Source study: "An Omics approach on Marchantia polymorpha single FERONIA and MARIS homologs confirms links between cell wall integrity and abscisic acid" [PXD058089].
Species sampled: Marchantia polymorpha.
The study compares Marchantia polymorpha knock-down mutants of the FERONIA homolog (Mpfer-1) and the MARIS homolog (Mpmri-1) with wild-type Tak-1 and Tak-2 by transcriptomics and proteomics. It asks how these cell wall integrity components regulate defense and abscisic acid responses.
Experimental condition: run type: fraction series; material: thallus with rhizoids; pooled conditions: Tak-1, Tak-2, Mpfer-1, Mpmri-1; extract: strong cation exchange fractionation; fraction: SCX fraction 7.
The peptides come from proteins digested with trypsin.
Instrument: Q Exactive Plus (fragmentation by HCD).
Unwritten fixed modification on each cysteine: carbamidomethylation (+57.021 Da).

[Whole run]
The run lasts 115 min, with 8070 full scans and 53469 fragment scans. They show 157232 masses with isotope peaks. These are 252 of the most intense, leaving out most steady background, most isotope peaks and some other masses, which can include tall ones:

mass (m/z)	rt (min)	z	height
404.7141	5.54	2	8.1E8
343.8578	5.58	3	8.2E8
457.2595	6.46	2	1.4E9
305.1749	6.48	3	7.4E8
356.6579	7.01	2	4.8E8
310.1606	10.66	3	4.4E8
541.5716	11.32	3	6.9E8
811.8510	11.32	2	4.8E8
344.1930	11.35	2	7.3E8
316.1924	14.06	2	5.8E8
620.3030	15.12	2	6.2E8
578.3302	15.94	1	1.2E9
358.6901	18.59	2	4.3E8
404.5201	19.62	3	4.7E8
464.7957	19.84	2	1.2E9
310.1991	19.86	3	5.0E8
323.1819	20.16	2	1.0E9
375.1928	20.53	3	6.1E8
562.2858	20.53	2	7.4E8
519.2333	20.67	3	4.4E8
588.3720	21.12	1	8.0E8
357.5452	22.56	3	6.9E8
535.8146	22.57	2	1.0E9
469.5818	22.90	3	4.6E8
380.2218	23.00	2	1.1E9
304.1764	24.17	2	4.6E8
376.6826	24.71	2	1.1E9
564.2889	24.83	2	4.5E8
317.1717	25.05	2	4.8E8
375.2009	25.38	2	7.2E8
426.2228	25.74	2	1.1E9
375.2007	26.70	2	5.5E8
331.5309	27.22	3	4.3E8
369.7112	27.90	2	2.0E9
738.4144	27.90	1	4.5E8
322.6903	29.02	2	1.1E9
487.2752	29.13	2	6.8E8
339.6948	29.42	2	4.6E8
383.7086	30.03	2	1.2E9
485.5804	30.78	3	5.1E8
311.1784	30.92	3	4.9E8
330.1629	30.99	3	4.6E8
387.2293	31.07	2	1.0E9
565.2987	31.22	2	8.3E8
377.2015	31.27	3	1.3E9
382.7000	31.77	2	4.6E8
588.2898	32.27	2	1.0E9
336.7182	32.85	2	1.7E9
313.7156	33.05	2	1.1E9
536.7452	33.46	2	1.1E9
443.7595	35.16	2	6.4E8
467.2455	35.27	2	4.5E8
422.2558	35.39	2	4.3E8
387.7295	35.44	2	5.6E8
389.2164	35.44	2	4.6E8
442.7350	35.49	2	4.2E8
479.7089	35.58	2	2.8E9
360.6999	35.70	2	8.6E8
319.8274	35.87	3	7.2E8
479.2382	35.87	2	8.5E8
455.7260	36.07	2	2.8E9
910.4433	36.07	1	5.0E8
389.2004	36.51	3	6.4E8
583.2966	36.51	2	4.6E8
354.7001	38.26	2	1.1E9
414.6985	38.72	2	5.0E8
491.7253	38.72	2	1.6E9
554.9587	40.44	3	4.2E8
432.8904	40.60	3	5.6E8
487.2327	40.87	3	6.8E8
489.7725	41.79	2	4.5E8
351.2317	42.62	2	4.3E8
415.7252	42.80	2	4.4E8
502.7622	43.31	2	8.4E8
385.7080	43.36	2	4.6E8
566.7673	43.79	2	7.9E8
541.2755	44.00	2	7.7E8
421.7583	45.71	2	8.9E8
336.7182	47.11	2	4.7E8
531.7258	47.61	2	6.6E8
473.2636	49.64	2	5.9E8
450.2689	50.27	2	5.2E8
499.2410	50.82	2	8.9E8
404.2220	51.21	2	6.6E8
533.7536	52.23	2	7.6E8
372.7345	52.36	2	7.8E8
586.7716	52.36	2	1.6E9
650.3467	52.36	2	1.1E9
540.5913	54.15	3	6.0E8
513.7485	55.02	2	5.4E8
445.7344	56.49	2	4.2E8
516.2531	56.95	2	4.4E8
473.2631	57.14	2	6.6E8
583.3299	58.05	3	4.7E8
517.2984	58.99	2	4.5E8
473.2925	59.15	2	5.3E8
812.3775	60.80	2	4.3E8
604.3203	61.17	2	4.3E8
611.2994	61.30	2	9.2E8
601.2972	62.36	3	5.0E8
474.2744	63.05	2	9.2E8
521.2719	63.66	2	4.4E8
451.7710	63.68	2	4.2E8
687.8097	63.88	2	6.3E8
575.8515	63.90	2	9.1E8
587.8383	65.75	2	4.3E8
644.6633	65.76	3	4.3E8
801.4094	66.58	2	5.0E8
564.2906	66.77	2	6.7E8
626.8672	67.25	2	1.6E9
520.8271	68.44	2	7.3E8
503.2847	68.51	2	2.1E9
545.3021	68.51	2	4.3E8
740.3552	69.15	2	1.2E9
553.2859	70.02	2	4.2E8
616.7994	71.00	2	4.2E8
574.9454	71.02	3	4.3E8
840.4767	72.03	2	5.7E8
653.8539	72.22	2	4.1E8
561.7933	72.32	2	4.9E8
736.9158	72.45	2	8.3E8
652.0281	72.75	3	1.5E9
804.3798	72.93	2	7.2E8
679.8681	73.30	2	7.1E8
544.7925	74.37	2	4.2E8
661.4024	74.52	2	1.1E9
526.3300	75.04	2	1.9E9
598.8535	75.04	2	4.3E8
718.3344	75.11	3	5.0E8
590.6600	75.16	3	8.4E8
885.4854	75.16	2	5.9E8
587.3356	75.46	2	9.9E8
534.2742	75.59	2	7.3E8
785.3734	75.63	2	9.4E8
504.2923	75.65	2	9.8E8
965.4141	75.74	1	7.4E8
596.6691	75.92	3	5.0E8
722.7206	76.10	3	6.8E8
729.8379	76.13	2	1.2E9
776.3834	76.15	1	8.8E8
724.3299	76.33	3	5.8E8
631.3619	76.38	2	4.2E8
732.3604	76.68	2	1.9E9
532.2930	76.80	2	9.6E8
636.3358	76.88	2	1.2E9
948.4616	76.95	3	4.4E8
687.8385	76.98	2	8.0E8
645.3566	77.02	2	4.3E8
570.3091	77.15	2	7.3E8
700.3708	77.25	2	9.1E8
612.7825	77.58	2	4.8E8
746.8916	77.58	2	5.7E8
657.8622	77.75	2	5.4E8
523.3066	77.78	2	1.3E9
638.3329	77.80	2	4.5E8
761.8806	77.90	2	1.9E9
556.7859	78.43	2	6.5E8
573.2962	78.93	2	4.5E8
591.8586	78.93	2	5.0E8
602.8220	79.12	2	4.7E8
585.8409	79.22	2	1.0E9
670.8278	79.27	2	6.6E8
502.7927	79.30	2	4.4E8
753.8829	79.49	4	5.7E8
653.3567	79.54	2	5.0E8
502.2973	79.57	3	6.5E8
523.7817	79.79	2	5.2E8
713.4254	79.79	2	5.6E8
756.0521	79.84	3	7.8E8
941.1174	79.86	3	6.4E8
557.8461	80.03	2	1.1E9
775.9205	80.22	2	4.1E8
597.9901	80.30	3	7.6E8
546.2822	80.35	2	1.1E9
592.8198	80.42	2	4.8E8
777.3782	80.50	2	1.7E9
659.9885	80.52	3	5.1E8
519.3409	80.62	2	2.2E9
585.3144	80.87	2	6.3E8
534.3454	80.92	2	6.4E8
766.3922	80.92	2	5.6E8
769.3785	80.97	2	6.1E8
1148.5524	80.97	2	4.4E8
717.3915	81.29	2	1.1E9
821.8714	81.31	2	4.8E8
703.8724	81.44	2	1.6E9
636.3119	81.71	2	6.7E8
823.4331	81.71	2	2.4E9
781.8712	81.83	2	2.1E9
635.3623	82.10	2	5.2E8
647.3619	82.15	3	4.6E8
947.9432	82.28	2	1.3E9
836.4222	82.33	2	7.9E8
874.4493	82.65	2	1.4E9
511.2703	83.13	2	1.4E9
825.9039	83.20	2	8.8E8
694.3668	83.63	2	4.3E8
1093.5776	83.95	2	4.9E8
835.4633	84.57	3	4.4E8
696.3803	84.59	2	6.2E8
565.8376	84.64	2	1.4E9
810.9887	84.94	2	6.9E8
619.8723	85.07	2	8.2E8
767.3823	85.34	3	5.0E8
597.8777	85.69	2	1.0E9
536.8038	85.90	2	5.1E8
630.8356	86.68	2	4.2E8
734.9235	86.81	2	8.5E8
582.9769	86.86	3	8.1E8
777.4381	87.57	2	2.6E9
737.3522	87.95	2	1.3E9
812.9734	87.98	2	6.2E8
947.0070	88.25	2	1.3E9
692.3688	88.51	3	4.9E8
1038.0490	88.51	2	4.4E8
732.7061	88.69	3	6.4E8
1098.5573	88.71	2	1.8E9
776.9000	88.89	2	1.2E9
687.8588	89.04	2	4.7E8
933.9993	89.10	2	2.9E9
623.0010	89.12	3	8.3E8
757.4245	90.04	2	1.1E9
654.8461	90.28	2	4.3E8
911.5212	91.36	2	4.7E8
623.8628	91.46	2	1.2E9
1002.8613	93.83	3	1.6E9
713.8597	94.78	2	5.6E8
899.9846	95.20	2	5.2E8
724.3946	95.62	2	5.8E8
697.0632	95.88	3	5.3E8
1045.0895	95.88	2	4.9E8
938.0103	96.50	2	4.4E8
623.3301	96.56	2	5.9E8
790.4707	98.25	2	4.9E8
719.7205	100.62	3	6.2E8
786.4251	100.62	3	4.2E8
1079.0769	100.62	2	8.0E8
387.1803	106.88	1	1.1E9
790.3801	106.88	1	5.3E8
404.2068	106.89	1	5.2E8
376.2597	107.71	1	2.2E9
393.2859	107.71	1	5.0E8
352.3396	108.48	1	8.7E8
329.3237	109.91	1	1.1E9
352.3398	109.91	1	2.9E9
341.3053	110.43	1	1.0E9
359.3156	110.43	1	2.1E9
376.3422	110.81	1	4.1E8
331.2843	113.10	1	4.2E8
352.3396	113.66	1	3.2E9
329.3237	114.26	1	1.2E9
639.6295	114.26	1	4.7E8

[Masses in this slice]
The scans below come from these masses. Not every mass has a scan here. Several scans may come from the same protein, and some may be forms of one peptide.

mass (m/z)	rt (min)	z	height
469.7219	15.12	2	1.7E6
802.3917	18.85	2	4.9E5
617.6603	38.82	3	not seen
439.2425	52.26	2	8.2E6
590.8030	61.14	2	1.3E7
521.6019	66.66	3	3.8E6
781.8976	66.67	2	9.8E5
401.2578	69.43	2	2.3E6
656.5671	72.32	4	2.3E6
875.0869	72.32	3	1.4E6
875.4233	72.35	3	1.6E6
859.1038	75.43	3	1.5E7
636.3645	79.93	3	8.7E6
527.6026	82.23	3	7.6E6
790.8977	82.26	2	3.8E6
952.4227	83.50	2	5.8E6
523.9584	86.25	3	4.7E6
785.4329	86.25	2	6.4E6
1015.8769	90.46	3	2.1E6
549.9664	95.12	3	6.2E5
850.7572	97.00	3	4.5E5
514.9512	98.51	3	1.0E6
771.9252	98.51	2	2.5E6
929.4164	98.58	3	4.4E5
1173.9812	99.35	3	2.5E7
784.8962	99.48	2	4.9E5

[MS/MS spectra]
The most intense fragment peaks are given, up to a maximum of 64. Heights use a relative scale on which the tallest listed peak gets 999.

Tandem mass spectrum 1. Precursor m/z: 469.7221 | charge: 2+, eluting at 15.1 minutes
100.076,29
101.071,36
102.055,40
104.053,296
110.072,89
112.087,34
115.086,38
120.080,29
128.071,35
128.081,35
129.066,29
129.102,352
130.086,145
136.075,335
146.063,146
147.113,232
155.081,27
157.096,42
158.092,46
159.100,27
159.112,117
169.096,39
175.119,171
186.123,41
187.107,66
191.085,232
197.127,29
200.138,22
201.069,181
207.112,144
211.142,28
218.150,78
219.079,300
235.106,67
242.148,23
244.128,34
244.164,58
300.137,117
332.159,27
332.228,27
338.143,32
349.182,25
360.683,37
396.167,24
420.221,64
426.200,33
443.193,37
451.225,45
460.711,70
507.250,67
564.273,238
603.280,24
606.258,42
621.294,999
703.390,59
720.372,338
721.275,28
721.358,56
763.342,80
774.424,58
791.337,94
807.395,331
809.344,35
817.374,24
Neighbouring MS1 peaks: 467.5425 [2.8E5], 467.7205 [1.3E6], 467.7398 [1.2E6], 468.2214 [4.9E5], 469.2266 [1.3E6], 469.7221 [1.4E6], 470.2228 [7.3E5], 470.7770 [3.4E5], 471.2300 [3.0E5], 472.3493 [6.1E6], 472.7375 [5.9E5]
Likeliest peptide: MSVGGSASSR
Conf.: 0.99
Explained peaks:
- 175.119: y1
- 349.182: y3
- 420.221: y4
- 507.250: y5
- 564.273: y6
- 621.294: y7
- 360.683: y8²⁺
- 807.395: y9
- 219.079: b2
- 158.092: y1-NH3
- 332.159: y3-NH3
- 603.280: y7-H2O
- 201.069: b2-H2O
- 300.137: b3-H2O
- 191.085: a2
- 460.711: p-H2O²⁺
- 129.102: int. VG-CO
- 157.096: int. VG
- 159.112: int. SV-CO
- 169.096: int. SV-H2O
- 187.107: int. SV
- 244.128: int. SVG
- 104.053: imm M
- 112.087: imm R-NH3

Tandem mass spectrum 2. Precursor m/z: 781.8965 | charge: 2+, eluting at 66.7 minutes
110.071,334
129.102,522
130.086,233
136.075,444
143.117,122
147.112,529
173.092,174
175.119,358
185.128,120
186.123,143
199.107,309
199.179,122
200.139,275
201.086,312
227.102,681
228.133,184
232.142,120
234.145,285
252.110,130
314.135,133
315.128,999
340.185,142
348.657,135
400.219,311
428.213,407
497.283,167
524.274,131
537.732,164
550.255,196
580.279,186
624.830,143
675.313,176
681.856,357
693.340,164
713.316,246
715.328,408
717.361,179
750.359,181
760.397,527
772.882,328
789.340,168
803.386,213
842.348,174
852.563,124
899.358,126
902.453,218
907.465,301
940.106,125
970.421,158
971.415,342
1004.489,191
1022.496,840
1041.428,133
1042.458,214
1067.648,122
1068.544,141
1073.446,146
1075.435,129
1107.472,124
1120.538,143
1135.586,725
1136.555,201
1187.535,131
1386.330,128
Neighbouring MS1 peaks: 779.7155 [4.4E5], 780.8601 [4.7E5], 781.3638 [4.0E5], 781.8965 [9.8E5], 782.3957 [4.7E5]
Likeliest peptide: AENLLDTLSDKESK
Conf.: 0.99
Explained peaks:
- 147.112: y1
- 234.145: y2
- 693.340: y6
- 907.465: y8
- 1022.496: y9
- 1135.586: y10
- 624.830: y11²⁺
- 681.856: y12²⁺
- 201.086: b2
- 315.128: b3
- 428.213: b4
- 129.102: y1-H2O
- 130.086: y1-NH3
- 1004.489: y9-H2O
- 524.274: b5-NH3
- 173.092: a2
- 400.219: a4
- 772.882: p-H2O²⁺

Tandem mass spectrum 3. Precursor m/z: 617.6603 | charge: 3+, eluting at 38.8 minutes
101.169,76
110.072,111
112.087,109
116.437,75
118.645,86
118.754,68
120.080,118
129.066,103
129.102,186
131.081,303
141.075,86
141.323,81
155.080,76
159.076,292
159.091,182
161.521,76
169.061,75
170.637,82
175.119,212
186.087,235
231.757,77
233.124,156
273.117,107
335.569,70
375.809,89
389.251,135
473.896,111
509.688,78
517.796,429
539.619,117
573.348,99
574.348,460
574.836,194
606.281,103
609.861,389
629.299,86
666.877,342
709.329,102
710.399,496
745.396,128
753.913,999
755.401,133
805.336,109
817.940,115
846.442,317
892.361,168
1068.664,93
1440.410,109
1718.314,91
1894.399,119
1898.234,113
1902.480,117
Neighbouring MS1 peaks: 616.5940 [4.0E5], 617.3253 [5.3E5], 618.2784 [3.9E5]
Likeliest peptide: SAGQSSNALPVAPRPQNR isolated at M+1
Conf.: 0.99
Explained peaks:
- 175.119: y1
- 517.796: y9²⁺
- 574.348: y10²⁺
- 609.861: y11²⁺
- 666.877: y12²⁺
- 710.399: y13²⁺
- 753.913: y14²⁺
- 817.940: y15²⁺
- 846.442: y16²⁺
- 159.076: b2
- 745.396: y14-NH3²⁺
- 131.081: a2
- 129.066: int. AG
- 186.087: int. GQ
- 273.117: int. GQS
- 112.087: imm R-NH3

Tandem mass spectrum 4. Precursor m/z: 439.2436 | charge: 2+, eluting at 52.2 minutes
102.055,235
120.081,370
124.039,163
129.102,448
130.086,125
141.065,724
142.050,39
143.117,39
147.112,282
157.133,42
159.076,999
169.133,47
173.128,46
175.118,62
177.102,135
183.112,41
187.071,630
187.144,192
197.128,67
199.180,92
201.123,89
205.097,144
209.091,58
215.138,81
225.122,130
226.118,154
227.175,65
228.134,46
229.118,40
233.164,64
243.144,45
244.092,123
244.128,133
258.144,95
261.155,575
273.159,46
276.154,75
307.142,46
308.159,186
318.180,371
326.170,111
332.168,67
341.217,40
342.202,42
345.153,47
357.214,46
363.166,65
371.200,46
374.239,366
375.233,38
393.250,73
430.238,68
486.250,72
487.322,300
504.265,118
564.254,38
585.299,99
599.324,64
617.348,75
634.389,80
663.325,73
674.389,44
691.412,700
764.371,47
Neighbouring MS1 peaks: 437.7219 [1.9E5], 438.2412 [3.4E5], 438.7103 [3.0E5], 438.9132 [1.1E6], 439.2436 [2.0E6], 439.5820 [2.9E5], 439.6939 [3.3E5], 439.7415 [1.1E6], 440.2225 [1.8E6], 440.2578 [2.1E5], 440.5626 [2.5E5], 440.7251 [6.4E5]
Likeliest peptide: GEGFLLNK
Conf.: 0.99
Explained peaks:
- 147.112: y1
- 261.155: y2
- 374.239: y3
- 487.322: y4
- 634.389: y5
- 691.412: y6
- 187.071: b2
- 244.092: b3
- 129.102: y1-H2O
- 130.086: y1-NH3
- 243.144: y2-H2O
- 244.128: y2-NH3
- 357.214: y3-NH3
- 674.389: y6-NH3
- 159.076: a2
- 430.238: p-H2O²⁺
- 177.102: int. GF-CO
- 199.180: int. LL-CO
- 205.097: int. GF
- 227.175: int. LL
- 228.134: int. LN
- 318.180: int. GFL
- 341.217: int. LLN
- 102.055: imm E
- 120.081: imm F

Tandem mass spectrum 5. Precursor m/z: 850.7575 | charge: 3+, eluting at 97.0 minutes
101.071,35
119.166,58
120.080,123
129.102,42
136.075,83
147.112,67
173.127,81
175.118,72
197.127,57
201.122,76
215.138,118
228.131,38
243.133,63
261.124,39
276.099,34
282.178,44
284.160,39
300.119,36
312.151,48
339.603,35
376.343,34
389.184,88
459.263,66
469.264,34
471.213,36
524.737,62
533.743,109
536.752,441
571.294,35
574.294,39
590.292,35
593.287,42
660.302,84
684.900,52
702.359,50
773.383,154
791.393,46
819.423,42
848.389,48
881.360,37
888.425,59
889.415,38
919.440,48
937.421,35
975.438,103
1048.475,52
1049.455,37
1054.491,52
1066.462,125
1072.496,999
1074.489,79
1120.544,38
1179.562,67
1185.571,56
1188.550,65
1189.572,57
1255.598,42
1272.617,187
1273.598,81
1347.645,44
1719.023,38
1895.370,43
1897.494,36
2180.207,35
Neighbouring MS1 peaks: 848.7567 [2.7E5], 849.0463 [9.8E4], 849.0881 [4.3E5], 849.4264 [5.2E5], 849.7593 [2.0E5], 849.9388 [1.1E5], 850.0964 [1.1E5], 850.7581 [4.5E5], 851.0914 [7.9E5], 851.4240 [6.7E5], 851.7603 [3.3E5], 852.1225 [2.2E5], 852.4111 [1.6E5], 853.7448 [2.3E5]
Likeliest peptide: ELSSNFLQM(+15.99)LVSLPSDAQDNGLR
Conf.: 0.99
Explained peaks:
- 175.118: y1
- 459.263: y4
- 574.294: y5
- 702.359: y6
- 773.383: y7
- 888.425: y8
- 975.438: y9
- 1072.496: y10
- 536.752: y10²⁺
- 1185.571: y11
- 593.287: y11²⁺
- 1272.617: y12
- 243.133: b2
- 791.393: b7
- 919.440: b8
- 1066.462: b9
- 1179.562: b10
- 1054.491: y10-H2O
- 1255.598: y12-NH3
- 312.151: b3-H2O
- 660.302: b6-H2O
- 1048.475: b9-H2O
- 1049.455: b9-NH3
- 1347.645: b12-H2O
- 215.138: a2
- 173.127: int. LS-CO
- 201.122: int. LS
- 261.124: int. M(+15.99)L
- 276.099: int. QM(+15.99)
- 300.119: int. PSD
- 389.184: int. LQM(+15.99)
- 101.071: imm Q
- 120.080: imm F

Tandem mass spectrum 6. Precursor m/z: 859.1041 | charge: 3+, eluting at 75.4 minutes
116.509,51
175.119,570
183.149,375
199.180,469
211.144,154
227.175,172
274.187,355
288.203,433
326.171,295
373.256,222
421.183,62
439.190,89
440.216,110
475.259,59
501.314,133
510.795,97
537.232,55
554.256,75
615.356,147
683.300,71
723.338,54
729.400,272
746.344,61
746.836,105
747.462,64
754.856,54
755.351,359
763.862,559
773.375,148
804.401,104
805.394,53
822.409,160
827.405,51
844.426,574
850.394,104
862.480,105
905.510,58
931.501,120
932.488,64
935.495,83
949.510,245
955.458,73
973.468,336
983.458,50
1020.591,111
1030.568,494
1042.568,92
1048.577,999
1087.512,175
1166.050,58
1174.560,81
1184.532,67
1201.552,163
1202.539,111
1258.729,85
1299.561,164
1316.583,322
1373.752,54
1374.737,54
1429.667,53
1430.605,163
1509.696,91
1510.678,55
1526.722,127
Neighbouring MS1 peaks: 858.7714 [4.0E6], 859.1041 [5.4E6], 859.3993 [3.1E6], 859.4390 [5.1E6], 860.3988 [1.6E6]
Likeliest peptide: LIGNLVHDSVPIDNNEDNNQVVR isolated at M+1
Conf.: 0.99
Explained peaks:
- 175.119: y1
- 274.187: y2
- 373.256: y3
- 501.314: y4
- 615.356: y5
- 729.400: y6
- 844.426: y7
- 973.468: y8
- 1087.512: y9
- 1201.552: y10
- 1316.583: y11
- 1429.667: y12
- 1526.722: y13
- 763.862: y13²⁺
- 1174.560: y21²⁺
- 227.175: b2
- 862.480: b8
- 949.510: b9
- 475.259: b9²⁺
- 1048.577: b10
- 1373.752: b13
- 827.405: y7-NH3
- 955.458: y8-H2O
- 1184.532: y10-NH3
- 1299.561: y11-NH3
- 1509.696: y13-NH3
- 754.856: y13-H2O²⁺
- 755.351: y13-NH3²⁺
- 1166.050: y21-NH3²⁺
- 931.501: b9-H2O
- 932.488: b9-NH3
- 1030.568: b10-H2O
- 199.180: a2
- 183.149: int. PI-CO
- 211.144: int. PI
- 326.171: int. PID
- 440.216: int. PIDN
- 554.256: int. PIDNN
- 683.300: int. PIDNNE

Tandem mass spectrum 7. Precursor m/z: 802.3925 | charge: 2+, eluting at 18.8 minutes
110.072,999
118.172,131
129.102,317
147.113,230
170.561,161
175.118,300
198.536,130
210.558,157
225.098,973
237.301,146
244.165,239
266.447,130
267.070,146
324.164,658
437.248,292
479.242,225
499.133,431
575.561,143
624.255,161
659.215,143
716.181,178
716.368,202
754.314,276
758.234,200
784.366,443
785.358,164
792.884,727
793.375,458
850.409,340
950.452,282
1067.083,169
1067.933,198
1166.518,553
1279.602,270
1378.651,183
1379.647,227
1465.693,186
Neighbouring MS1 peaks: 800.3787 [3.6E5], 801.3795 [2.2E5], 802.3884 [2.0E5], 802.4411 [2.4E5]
Likeliest peptide: HSVISEGNAQTSSSAK isolated at M+1
Conf.: 0.90
Explained peaks:
- 147.113: y1
- 479.242: y5
- 950.452: y10
- 1166.518: y12
- 1279.602: y13
- 1465.693: y15
- 225.098: b2
- 324.164: b3
- 437.248: b4
- 129.102: y1-H2O
- 792.884: p-H2O²⁺
- 793.375: p-NH3²⁺
- 110.072: imm H

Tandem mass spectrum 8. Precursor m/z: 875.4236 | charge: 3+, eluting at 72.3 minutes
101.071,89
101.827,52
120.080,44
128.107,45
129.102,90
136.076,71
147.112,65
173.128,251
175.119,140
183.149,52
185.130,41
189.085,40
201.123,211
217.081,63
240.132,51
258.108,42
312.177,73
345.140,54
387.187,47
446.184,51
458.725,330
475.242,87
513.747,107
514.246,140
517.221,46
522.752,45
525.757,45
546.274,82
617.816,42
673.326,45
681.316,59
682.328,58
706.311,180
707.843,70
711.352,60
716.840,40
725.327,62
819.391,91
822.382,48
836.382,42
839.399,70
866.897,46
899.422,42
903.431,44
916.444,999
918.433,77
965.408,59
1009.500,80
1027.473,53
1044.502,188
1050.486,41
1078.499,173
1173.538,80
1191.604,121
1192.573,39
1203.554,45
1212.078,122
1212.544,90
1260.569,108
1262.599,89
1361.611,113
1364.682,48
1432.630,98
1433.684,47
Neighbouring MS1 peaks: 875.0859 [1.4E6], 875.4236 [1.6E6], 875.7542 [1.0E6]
Likeliest peptide: VTGEGDDKYLIATSEQPLCAYHR isolated at M+1
Conf.: 0.99
Explained peaks:
- 175.119: y1
- 312.177: y2
- 475.242: y3
- 546.274: y4
- 706.311: y5
- 819.391: y6
- 916.444: y7
- 458.725: y7²⁺
- 1044.502: y8
- 522.752: y8²⁺
- 1173.538: y9
- 1260.569: y10
- 1361.611: y11
- 681.316: y11²⁺
- 716.840: y12²⁺
- 1212.078: y21²⁺
- 1262.599: y22²⁺
- 201.123: b2
- 387.187: b4
- 965.408: b9
- 1078.499: b10
- 1191.604: b11
- 682.328: b13²⁺
- 345.140: y5-NH3²⁺
- 899.422: y7-NH3
- 1027.473: y8-NH3
- 514.246: y8-NH3²⁺
- 707.843: y12-H2O²⁺
- 1203.554: y21-NH3²⁺
- 240.132: b3-H2O
- 673.326: b13-H2O²⁺
- 1433.684: b14-NH3
- 173.128: a2
- 185.130: int. IA
- 189.085: int. TS
- 217.081: int. SE
- 258.108: int. EQ
- 446.184: int. TSEQ
- 101.071: imm Q
- 136.076: imm Y

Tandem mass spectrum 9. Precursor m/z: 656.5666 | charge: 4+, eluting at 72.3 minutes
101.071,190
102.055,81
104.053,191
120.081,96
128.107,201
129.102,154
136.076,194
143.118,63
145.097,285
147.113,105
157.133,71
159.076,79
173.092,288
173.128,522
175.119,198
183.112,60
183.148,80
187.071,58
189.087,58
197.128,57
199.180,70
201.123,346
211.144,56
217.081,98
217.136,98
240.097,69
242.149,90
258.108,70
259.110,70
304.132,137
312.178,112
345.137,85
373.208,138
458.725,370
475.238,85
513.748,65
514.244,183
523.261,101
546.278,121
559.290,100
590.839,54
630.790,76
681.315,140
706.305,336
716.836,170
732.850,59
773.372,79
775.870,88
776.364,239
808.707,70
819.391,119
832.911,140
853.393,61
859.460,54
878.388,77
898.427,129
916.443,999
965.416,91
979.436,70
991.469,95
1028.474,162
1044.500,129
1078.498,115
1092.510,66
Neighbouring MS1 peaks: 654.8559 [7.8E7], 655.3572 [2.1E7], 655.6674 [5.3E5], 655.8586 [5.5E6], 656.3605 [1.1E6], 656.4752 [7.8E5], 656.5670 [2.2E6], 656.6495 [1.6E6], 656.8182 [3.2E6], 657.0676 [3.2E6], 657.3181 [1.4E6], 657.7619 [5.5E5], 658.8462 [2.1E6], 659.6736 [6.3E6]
Likeliest peptide: VTGEGDDKYLIATSEQPLCAYHR
Conf.: 0.99
Explained peaks:
- 175.119: y1
- 312.178: y2
- 475.238: y3
- 546.278: y4
- 706.305: y5
- 819.391: y6
- 916.443: y7
- 458.725: y7²⁺
- 1044.500: y8
- 630.790: y10²⁺
- 681.315: y11²⁺
- 716.836: y12²⁺
- 773.372: y13²⁺
- 201.123: b2
- 965.416: b9
- 1078.498: b10
- 514.244: y8-NH3²⁺
- 183.112: b2-H2O
- 173.128: a2
- 145.097: int. AT-CO
- 159.076: int. TG
- 173.092: int. AT
- 183.148: int. PL-CO
- 187.071: int. GE
- 189.087: int. TS
- 211.144: int. PL
- 217.081: int. SE
- 240.097: int. EQ-H2O
- 258.108: int. EQ
- 345.137: int. SEQ
- 373.208: int. IATS
- 101.071: imm Q
- 102.055: imm E
- 136.076: imm Y

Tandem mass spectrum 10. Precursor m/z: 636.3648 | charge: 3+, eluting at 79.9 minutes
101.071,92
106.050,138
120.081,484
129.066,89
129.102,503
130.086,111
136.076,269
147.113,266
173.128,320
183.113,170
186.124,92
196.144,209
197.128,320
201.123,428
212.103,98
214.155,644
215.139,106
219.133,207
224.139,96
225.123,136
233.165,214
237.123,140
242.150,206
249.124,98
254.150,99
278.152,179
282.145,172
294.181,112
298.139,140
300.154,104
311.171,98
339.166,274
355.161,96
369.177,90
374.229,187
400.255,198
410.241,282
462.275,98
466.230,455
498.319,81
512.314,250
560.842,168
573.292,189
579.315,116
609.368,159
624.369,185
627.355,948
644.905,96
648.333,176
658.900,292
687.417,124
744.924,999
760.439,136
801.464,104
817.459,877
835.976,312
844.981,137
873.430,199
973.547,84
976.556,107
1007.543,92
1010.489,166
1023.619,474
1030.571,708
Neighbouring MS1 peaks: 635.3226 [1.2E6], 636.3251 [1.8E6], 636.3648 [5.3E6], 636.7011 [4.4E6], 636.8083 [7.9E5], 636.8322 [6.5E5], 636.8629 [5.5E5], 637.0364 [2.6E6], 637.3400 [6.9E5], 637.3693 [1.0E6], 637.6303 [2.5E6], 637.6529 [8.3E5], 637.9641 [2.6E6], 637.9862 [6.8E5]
Likeliest peptide: KASLPKPTSLPPVGDISLS
Conf.: 0.99
Explained peaks:
- 106.050: y1
- 219.133: y2
- 400.255: b4
- 1023.619: b10
- 512.314: b10²⁺
- 560.842: b11²⁺
- 609.368: b12²⁺
- 658.900: b13²⁺
- 687.417: b14²⁺
- 744.924: b15²⁺
- 801.464: b16²⁺
- 844.981: b17²⁺
- 201.123: y2-H2O
- 573.292: y6-H2O
- 183.113: b2-NH3
- 835.976: b17-H2O²⁺
- 254.150: int. PVG
- 294.181: int. PPV
- 369.177: int. PVGD
- 466.230: int. PPVGD
- 579.315: int. PPVGDI
- 624.369: int. PKPTSL

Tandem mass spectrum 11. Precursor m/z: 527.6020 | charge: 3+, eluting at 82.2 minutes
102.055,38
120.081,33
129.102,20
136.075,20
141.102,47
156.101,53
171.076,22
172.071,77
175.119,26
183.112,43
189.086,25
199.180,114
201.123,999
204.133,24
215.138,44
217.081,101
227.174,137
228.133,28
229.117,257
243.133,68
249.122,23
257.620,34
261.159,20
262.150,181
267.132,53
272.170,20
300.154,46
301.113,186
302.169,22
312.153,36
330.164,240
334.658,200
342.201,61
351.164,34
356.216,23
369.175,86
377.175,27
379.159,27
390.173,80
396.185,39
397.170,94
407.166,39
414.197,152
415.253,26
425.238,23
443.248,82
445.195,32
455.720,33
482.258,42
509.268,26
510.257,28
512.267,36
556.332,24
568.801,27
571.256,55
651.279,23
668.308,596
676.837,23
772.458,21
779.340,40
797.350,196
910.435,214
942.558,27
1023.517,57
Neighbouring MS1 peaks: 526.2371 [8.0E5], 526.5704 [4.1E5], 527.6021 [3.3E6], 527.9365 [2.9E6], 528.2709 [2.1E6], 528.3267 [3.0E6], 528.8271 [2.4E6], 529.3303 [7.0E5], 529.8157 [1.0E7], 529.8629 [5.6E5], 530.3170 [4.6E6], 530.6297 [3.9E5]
Likeliest peptide: DITDLLLEPGHDSR
Conf.: 0.99
Explained peaks:
- 175.119: y1
- 262.150: y2
- 377.175: y3
- 257.620: y4²⁺
- 571.256: y5
- 668.308: y6
- 334.658: y6²⁺
- 797.350: y7
- 910.435: y8
- 455.720: y8²⁺
- 1023.517: y9
- 512.267: y9²⁺
- 568.801: y10²⁺
- 676.837: y12²⁺
- 229.117: b2
- 330.164: b3
- 445.195: b4
- 651.279: y6-NH3
- 779.340: y7-H2O
- 390.173: y7-H2O²⁺
- 312.153: b3-H2O
- 201.123: a2
- 302.169: a3
- 189.086: int. TD-CO
- 199.180: int. LL-CO
- 215.138: int. IT
- 217.081: int. TD
- 227.174: int. LL
- 243.133: int. LE
- 342.201: int. DLL
- 356.216: int. LLE
- 407.166: int. PGHD
- 443.248: int. ITDL
- 102.055: imm E

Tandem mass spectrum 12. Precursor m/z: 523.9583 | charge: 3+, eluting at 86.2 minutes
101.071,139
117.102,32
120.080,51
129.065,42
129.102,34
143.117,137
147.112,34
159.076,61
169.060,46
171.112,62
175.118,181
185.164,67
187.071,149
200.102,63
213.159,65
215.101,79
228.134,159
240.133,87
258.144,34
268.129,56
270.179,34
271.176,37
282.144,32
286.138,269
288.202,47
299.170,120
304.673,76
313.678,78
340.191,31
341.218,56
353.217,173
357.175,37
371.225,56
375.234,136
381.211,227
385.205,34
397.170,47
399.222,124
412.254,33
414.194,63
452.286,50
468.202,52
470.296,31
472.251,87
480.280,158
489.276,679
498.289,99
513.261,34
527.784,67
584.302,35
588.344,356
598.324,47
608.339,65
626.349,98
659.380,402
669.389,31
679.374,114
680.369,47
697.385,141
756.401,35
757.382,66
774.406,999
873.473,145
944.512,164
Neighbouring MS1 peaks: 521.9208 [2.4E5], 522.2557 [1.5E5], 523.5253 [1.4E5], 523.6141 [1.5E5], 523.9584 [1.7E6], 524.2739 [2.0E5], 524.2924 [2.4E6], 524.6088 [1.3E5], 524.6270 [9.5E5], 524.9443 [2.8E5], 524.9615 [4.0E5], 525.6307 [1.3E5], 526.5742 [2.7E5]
Likeliest peptide: EGVIVQAVDAVNSIR
Conf.: 0.99
Explained peaks:
- 175.118: y1
- 288.202: y2
- 375.234: y3
- 489.276: y4
- 588.344: y5
- 659.380: y6
- 774.406: y7
- 873.473: y8
- 944.512: y9
- 187.071: b2
- 286.138: b3
- 399.222: b4
- 498.289: b5
- 626.349: b6
- 697.385: b7
- 271.176: y2-NH3
- 472.251: y4-NH3
- 756.401: y7-H2O
- 757.382: y7-NH3
- 527.784: y10-H2O²⁺
- 169.060: b2-H2O
- 268.129: b3-H2O
- 381.211: b4-H2O
- 480.280: b5-H2O
- 608.339: b6-H2O
- 679.374: b7-H2O
- 159.076: a2
- 258.144: a3
- 371.225: a4
- 470.296: a5
- 669.389: a7
- 143.117: int. AV-CO
- 171.112: int. AV
- 185.164: int. VI-CO
- 200.102: int. QA
- 213.159: int. VI
- 215.101: int. VD
- 228.134: int. VQ
- 270.179: int. GVI
- 299.170: int. VQA
- 341.218: int. IVQ
- 357.175: int. AVDA
- 385.205: int. VDAV
- 412.254: int. IVQA
- 414.194: int. QAVD
- 101.071: imm Q

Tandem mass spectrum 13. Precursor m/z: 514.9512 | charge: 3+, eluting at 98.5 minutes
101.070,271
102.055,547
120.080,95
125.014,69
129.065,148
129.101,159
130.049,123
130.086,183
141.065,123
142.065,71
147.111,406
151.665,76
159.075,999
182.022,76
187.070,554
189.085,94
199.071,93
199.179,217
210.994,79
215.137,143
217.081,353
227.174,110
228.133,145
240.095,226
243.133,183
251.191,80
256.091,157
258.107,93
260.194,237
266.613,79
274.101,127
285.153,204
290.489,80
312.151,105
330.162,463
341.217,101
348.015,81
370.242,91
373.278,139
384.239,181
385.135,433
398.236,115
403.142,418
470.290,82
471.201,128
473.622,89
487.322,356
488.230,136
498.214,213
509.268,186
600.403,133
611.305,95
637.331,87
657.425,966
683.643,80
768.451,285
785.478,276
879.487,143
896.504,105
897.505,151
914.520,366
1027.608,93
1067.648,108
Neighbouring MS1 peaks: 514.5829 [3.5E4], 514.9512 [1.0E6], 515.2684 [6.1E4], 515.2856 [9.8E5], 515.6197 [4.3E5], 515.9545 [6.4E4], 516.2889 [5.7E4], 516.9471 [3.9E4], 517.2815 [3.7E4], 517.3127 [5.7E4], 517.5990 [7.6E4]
Likeliest peptide: DASELIEQGLNLLK
Conf.: 0.99
Explained peaks:
- 147.111: y1
- 260.194: y2
- 373.278: y3
- 487.322: y4
- 600.403: y5
- 657.425: y6
- 785.478: y7
- 914.520: y8
- 1027.608: y9
- 187.070: b2
- 274.101: b3
- 403.142: b4
- 129.101: y1-H2O
- 130.086: y1-NH3
- 470.290: y4-NH3
- 768.451: y7-NH3
- 896.504: y8-H2O
- 897.505: y8-NH3
- 256.091: b3-H2O
- 385.135: b4-H2O
- 498.214: b5-H2O
- 611.305: b6-H2O
- 159.075: a2
- 509.268: p-NH3³⁺
- 189.085: int. SE-CO
- 199.071: int. SE-H2O
- 199.179: int. LI-CO
- 215.137: int. EL-CO
- 217.081: int. SE
- 227.174: int. LI
- 228.133: int. LN
- 240.095: int. EQ-H2O
- 243.133: int. EL
- 258.107: int. EQ
- 285.153: int. GLN
- 312.151: int. SEL-H2O
- 330.162: int. SEL
- 341.217: int. LNL
- 398.236: int. GLNL
- 101.070: imm Q
- 102.055: imm E

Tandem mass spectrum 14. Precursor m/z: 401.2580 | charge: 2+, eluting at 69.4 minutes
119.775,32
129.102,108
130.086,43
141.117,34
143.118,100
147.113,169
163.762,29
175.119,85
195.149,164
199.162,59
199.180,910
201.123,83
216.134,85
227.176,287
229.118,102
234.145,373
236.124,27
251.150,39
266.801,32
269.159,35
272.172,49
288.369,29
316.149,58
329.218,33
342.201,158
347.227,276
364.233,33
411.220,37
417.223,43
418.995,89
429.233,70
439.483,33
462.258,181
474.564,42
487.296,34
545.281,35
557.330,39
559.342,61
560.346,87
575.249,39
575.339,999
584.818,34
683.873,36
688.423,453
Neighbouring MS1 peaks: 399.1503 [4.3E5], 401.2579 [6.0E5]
Likeliest peptide: LLLDLSK
Conf.: 0.95
Explained peaks:
- 147.113: y1
- 234.145: y2
- 347.227: y3
- 462.258: y4
- 575.339: y5
- 688.423: y6
- 227.176: b2
- 129.102: y1-H2O
- 130.086: y1-NH3
- 216.134: y2-H2O
- 329.218: y3-H2O
- 557.330: y5-H2O
- 199.180: a2
- 201.123: int. LS
- 229.118: int. LD
- 316.149: int. DLS
- 342.201: int. LLD
- 429.233: int. LDLS

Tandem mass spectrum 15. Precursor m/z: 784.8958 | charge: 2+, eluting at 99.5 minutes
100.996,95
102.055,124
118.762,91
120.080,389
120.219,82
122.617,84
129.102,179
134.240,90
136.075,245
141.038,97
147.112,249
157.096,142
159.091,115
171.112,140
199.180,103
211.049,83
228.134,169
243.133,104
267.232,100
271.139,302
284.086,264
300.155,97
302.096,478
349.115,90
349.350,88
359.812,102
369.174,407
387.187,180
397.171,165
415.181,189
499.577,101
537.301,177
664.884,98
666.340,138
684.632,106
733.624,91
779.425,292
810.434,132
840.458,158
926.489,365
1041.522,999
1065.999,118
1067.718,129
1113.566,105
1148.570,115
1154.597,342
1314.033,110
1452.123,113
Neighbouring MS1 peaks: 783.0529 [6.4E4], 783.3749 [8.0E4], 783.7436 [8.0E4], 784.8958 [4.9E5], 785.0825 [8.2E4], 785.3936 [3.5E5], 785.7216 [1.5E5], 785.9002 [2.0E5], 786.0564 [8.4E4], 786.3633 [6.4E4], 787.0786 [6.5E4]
Likeliest peptide: EGDLLDFLEQYVK
Conf.: 0.99
Explained peaks:
- 147.112: y1
- 537.301: y4
- 666.340: y5
- 779.425: y6
- 926.489: y7
- 1041.522: y8
- 1154.597: y9
- 302.096: b3
- 415.181: b4
- 129.102: y1-H2O
- 284.086: b3-H2O
- 397.171: b4-H2O
- 102.055: a1
- 387.187: a4
- 243.133: int. LE
- 120.080: imm F
- 136.075: imm Y

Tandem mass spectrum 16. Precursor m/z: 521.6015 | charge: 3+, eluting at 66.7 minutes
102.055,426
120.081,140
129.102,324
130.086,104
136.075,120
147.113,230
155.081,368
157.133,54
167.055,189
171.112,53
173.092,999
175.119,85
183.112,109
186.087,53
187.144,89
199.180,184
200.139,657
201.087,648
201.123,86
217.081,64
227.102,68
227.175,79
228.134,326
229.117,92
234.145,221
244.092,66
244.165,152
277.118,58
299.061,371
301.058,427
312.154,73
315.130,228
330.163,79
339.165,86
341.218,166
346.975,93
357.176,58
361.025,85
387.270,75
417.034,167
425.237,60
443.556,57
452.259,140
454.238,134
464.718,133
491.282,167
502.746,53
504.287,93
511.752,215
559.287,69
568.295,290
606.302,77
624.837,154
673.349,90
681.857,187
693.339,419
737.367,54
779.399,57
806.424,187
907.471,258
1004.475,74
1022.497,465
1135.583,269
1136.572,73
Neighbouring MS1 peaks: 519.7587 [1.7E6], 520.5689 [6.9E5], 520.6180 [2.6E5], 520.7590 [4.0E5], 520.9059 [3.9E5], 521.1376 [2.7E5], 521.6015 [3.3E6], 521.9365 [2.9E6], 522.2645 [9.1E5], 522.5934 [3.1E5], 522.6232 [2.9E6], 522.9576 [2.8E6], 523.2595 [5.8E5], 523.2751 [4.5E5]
Same neutral mass as scan 2, in a different charge state and at about the same time. Shared peaks include scan 2's y1, y2, y6, y8, y9, y10, y11²⁺ and y12²⁺.
Likeliest peptide: AENLLDTLSDKESK
Conf.: 0.99
Explained peaks:
- 147.113: y1
- 234.145: y2
- 491.282: y4
- 606.302: y5
- 693.339: y6
- 806.424: y7
- 907.471: y8
- 454.238: y8²⁺
- 1022.497: y9
- 511.752: y9²⁺
- 1135.583: y10
- 568.295: y10²⁺
- 624.837: y11²⁺
- 681.857: y12²⁺
- 201.087: b2
- 315.130: b3
- 129.102: y1-H2O
- 130.086: y1-NH3
- 502.746: y9-H2O²⁺
- 559.287: y10-H2O²⁺
- 673.349: y12-NH3²⁺
- 737.367: y13-H2O²⁺
- 173.092: a2
- 183.112: int. LS-H2O
- 199.180: int. LL-CO
- 200.139: int. NL-CO
- 201.123: int. LS
- 217.081: int. DT
- 227.175: int. LL
- 228.134: int. NL
- 229.117: int. LD
- 244.092: int. EN
- 312.154: int. LDT-H2O
- 330.163: int. LDT
- 339.165: int. ENL-H2O
- 341.218: int. NLL
- 357.176: int. ENL
- 102.055: imm E

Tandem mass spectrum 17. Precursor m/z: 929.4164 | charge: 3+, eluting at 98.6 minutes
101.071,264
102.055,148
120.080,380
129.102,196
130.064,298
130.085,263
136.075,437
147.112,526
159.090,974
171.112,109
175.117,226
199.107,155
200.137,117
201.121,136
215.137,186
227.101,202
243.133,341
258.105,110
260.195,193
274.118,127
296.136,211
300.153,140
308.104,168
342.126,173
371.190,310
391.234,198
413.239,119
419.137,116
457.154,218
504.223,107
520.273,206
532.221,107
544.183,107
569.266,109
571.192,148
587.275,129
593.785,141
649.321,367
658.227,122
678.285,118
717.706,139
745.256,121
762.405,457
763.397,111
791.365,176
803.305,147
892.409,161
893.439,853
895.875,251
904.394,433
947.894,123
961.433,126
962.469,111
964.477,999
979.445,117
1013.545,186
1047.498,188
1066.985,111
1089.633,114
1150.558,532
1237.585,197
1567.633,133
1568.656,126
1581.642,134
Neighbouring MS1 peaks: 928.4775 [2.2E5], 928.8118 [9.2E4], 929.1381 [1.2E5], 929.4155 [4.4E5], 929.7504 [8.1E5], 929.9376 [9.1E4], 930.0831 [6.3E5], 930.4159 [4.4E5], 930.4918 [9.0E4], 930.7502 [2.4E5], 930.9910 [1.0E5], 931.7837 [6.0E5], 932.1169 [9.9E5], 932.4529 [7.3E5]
Likeliest peptide: IEQFCITSPEDDNSWAMLEEMLK
Conf.: 0.99
Explained peaks:
- 147.112: y1
- 260.195: y2
- 391.234: y3
- 520.273: y4
- 649.321: y5
- 762.405: y6
- 893.439: y7
- 964.477: y8
- 1150.558: y9
- 1237.585: y10
- 904.394: y15²⁺
- 947.894: y16²⁺
- 243.133: b2
- 371.190: b3
- 678.285: b5
- 791.365: b6
- 892.409: b7
- 979.445: b8
- 129.102: y1-H2O
- 130.085: y1-NH3
- 895.875: y15-NH3²⁺
- 961.433: b8-H2O
- 215.137: a2
- 199.107: int. PE-CO
- 227.101: int. PE
- 258.105: int. EQ
- 274.118: int. CI
- 308.104: int. FC
- 342.126: int. PED
- 457.154: int. PEDD
- 571.192: int. PEDDN
- 658.227: int. PEDDNS
- 101.071: imm Q
- 102.055: imm E
- 120.080: imm F
- 159.090: imm W

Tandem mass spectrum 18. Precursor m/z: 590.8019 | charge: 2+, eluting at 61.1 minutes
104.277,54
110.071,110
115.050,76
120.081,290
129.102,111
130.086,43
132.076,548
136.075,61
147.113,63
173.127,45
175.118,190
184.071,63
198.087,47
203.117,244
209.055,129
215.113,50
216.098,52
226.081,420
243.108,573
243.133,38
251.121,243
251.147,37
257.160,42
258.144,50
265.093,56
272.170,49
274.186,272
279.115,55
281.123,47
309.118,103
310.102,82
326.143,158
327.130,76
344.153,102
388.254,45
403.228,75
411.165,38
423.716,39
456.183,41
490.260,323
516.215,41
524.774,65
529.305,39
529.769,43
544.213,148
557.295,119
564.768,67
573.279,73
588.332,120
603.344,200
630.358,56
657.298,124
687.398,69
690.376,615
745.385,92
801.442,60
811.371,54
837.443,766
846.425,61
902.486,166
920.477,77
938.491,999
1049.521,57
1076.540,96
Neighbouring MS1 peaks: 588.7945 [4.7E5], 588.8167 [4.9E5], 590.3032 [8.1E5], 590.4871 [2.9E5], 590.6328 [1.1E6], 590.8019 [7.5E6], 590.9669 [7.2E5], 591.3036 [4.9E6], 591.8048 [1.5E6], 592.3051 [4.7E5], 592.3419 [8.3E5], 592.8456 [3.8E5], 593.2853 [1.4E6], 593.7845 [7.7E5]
Likeliest peptide: NQTFSLSEVR
Conf.: 0.99
Explained peaks:
- 175.118: y1
- 274.186: y2
- 403.228: y3
- 490.260: y4
- 603.344: y5
- 690.376: y6
- 837.443: y7
- 938.491: y8
- 243.108: b2
- 344.153: b3
- 257.160: y2-NH3
- 920.477: y8-H2O
- 1049.521: y9-NH3
- 524.774: y9-H2O²⁺
- 226.081: b2-NH3
- 326.143: b3-H2O
- 327.130: b3-NH3
- 215.113: a2
- 120.081: imm F

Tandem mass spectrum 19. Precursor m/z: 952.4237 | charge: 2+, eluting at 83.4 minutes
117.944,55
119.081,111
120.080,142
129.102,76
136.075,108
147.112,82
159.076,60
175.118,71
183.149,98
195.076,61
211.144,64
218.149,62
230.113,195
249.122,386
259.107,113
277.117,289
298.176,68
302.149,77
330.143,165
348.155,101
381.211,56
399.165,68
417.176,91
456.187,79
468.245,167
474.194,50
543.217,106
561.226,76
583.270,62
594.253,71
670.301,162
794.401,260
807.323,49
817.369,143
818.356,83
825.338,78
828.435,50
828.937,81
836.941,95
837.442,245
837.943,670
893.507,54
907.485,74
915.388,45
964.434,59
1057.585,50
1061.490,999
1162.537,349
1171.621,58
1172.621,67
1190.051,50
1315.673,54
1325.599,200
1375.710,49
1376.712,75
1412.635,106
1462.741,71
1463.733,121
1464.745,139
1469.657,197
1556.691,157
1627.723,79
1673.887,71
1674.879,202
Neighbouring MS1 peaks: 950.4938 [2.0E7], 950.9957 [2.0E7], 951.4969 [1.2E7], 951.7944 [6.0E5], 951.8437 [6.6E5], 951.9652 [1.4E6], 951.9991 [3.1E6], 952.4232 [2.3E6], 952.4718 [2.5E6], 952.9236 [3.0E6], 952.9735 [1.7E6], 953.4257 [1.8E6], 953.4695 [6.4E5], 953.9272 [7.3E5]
Likeliest peptide: EFASGSYTPFFSDSYAK
Conf.: 0.99
Explained peaks:
- 147.112: y1
- 218.149: y2
- 381.211: y3
- 468.245: y4
- 583.270: y5
- 670.301: y6
- 817.369: y7
- 964.434: y8
- 1061.490: y9
- 1162.537: y10
- 1325.599: y11
- 1412.635: y12
- 1469.657: y13
- 1556.691: y14
- 1627.723: y15
- 277.117: b2
- 348.155: b3
- 129.102: y1-H2O
- 259.107: b2-H2O
- 330.143: b3-H2O
- 417.176: b4-H2O
- 474.194: b5-H2O
- 561.226: b6-H2O
- 825.338: b8-H2O
- 249.122: a2
- 159.076: int. AS
- 594.253: int. PFFSD
- 120.080: imm F
- 136.075: imm Y

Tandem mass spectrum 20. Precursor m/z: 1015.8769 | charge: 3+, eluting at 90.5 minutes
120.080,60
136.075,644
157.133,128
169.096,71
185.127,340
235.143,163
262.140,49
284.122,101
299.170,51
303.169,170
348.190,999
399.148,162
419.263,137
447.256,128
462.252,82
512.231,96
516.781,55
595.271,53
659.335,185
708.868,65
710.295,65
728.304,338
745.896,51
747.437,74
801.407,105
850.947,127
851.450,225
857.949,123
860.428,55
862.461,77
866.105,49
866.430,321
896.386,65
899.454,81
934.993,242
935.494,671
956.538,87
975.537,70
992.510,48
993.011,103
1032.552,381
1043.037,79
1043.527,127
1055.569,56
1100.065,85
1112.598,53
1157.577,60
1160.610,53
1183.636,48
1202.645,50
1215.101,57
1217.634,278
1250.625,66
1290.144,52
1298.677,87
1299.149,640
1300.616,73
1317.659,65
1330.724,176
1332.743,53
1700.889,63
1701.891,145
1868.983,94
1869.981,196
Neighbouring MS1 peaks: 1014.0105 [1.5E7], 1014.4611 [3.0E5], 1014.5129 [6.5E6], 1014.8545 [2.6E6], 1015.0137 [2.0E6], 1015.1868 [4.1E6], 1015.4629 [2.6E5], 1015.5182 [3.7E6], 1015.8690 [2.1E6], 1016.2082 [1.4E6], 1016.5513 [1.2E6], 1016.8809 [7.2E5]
Likeliest peptide: LAAGEGDKVTIFDVGQLIGQPTATTVTVDK isolated at M+1
Conf.: 0.90
Explained peaks:
- 262.140: y2
- 462.252: y4
- 935.494: y9
- 1032.552: y10
- 516.781: y10²⁺
- 1160.610: y11
- 1217.634: y12
- 1330.724: y13
- 185.127: b2
- 1055.569: b11
- 1202.645: b12
- 1317.659: b13
- 659.335: b13²⁺
- 708.868: b14²⁺
- 801.407: b16²⁺
- 857.949: b17²⁺
- 157.133: a2
- 299.170: int. GQL
- 120.080: imm F

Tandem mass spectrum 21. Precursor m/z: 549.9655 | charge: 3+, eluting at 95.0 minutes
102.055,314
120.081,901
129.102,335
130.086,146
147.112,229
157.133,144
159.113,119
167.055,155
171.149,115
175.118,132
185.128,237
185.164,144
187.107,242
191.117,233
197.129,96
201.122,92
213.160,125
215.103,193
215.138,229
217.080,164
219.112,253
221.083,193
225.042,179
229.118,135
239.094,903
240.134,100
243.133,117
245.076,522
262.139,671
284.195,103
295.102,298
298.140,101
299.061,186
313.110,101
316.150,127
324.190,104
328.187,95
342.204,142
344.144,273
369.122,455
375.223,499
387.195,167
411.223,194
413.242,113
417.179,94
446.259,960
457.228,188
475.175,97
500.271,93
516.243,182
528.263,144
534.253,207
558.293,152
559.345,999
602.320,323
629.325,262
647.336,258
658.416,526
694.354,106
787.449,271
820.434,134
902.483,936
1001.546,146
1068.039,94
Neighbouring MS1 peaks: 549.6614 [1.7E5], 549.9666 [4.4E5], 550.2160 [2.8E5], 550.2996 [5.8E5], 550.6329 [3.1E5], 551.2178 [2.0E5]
Likeliest peptide: FASVELVDEVIALDK
Conf.: 0.99
Explained peaks:
- 147.112: y1
- 262.139: y2
- 375.223: y3
- 446.259: y4
- 559.345: y5
- 658.416: y6
- 787.449: y7
- 902.483: y8
- 1001.546: y9
- 219.112: b2
- 534.253: b5
- 647.336: b6
- 129.102: y1-H2O
- 130.086: y1-NH3
- 387.195: b4-H2O
- 516.243: b5-H2O
- 629.325: b6-H2O
- 191.117: a2
- 157.133: int. IA-CO
- 159.113: int. SV-CO
- 185.128: int. IA
- 185.164: int. LV-CO
- 187.107: int. SV
- 201.122: int. VE-CO
- 213.160: int. LV
- 215.103: int. VD
- 215.138: int. EL-CO
- 217.080: int. DE-CO
- 229.118: int. VE
- 243.133: int. EL
- 245.076: int. DE
- 284.195: int. VIA
- 298.140: int. SVE-H2O
- 316.150: int. SVE
- 324.190: int. VEL-H2O
- 328.187: int. LVD
- 342.204: int. VEL
- 344.144: int. VDE
- 457.228: int. ELVD
- 102.055: imm E
- 120.081: imm F

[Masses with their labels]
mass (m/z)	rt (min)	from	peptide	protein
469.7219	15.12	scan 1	MSVGGSASSR	Auxin transport protein BIG (A0A176VZX8)
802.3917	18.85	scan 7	HSVISEGNAQTSSSAK isolated at M+1	Auxin transport protein BIG (A0A176VZX8)
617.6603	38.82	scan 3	SAGQSSNALPVAPRPQNR isolated at M+1	Auxin transport protein BIG (A0A176VZX8)
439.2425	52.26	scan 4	GEGFLLNK	Auxin transport protein BIG (A0A176VZX8)
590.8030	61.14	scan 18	NQTFSLSEVR	Auxin transport protein BIG (A0A176VZX8)
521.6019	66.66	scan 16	AENLLDTLSDKESK	Auxin transport protein BIG (A0A176VZX8)
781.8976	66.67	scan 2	AENLLDTLSDKESK	Auxin transport protein BIG (A0A176VZX8)
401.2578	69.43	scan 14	LLLDLSK	Auxin transport protein BIG (A0A176VZX8)
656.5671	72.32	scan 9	VTGEGDDKYLIATSEQPLCAYHR	serine--tRNA ligase (A0A176WFL7)
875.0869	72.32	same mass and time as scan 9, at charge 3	VTGEGDDKYLIATSEQPLCAYHR	serine--tRNA ligase (A0A176WFL7)
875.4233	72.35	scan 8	VTGEGDDKYLIATSEQPLCAYHR isolated at M+1	serine--tRNA ligase (A0A176WFL7)
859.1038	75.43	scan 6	LIGNLVHDSVPIDNNEDNNQVVR isolated at M+1	serine--tRNA ligase (A0A176WFL7)
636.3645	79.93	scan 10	KASLPKPTSLPPVGDISLS	serine--tRNA ligase (A0A176WFL7)
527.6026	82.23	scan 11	DITDLLLEPGHDSR	Auxin transport protein BIG (A0A176VZX8)
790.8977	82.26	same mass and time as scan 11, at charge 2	DITDLLLEPGHDSR	Auxin transport protein BIG (A0A176VZX8)
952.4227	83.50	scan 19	EFASGSYTPFFSDSYAK	Auxin transport protein BIG (A0A176VZX8)
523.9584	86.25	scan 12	EGVIVQAVDAVNSIR	Auxin transport protein BIG (A0A176VZX8)
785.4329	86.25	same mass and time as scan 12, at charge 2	EGVIVQAVDAVNSIR	Auxin transport protein BIG (A0A176VZX8)
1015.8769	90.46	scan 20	LAAGEGDKVTIFDVGQLIGQPTATTVTVDK isolated at M+1	Auxin transport protein BIG (A0A176VZX8)
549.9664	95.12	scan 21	FASVELVDEVIALDK	serine--tRNA ligase (A0A176WFL7)
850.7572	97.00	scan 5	ELSSNFLQM(+15.99)LVSLPSDAQDNGLR	Auxin transport protein BIG (A0A176VZX8)
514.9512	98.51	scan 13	DASELIEQGLNLLK	serine--tRNA ligase (A0A176WFL7)
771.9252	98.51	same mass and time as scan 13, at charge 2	DASELIEQGLNLLK	serine--tRNA ligase (A0A176WFL7)
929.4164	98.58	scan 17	IEQFCITSPEDDNSWAMLEEMLK	serine--tRNA ligase (A0A176WFL7)
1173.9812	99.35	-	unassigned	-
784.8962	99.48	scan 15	EGDLLDFLEQYVK	Auxin transport protein BIG (A0A176VZX8)

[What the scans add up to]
- Scans 1, 2, 3, 4, 5, 7, 11, 12, 14, 15, 16, 18, 19 and 20: 13 peptides of Auxin transport protein BIG (AXG93_4324s1370, A0A176VZX8). These scans cover residues 277-283, 441-450, 528-543, 1035-1047, 1136-1149, 1282-1296, 1426-1448, 1856-1885, 2506-2515, 3009-3025, 3729-3746 and 4737-4758 of its 5254 residues.
- Scans 6, 8, 9, 10, 13, 17 and 21: 6 peptides of serine--tRNA ligase (AXG93_1842s1150, A0A176WFL7). These scans cover residues 25-39, 71-84, 106-128, 224-246, 289-311 and 445-463 of its 463 residues.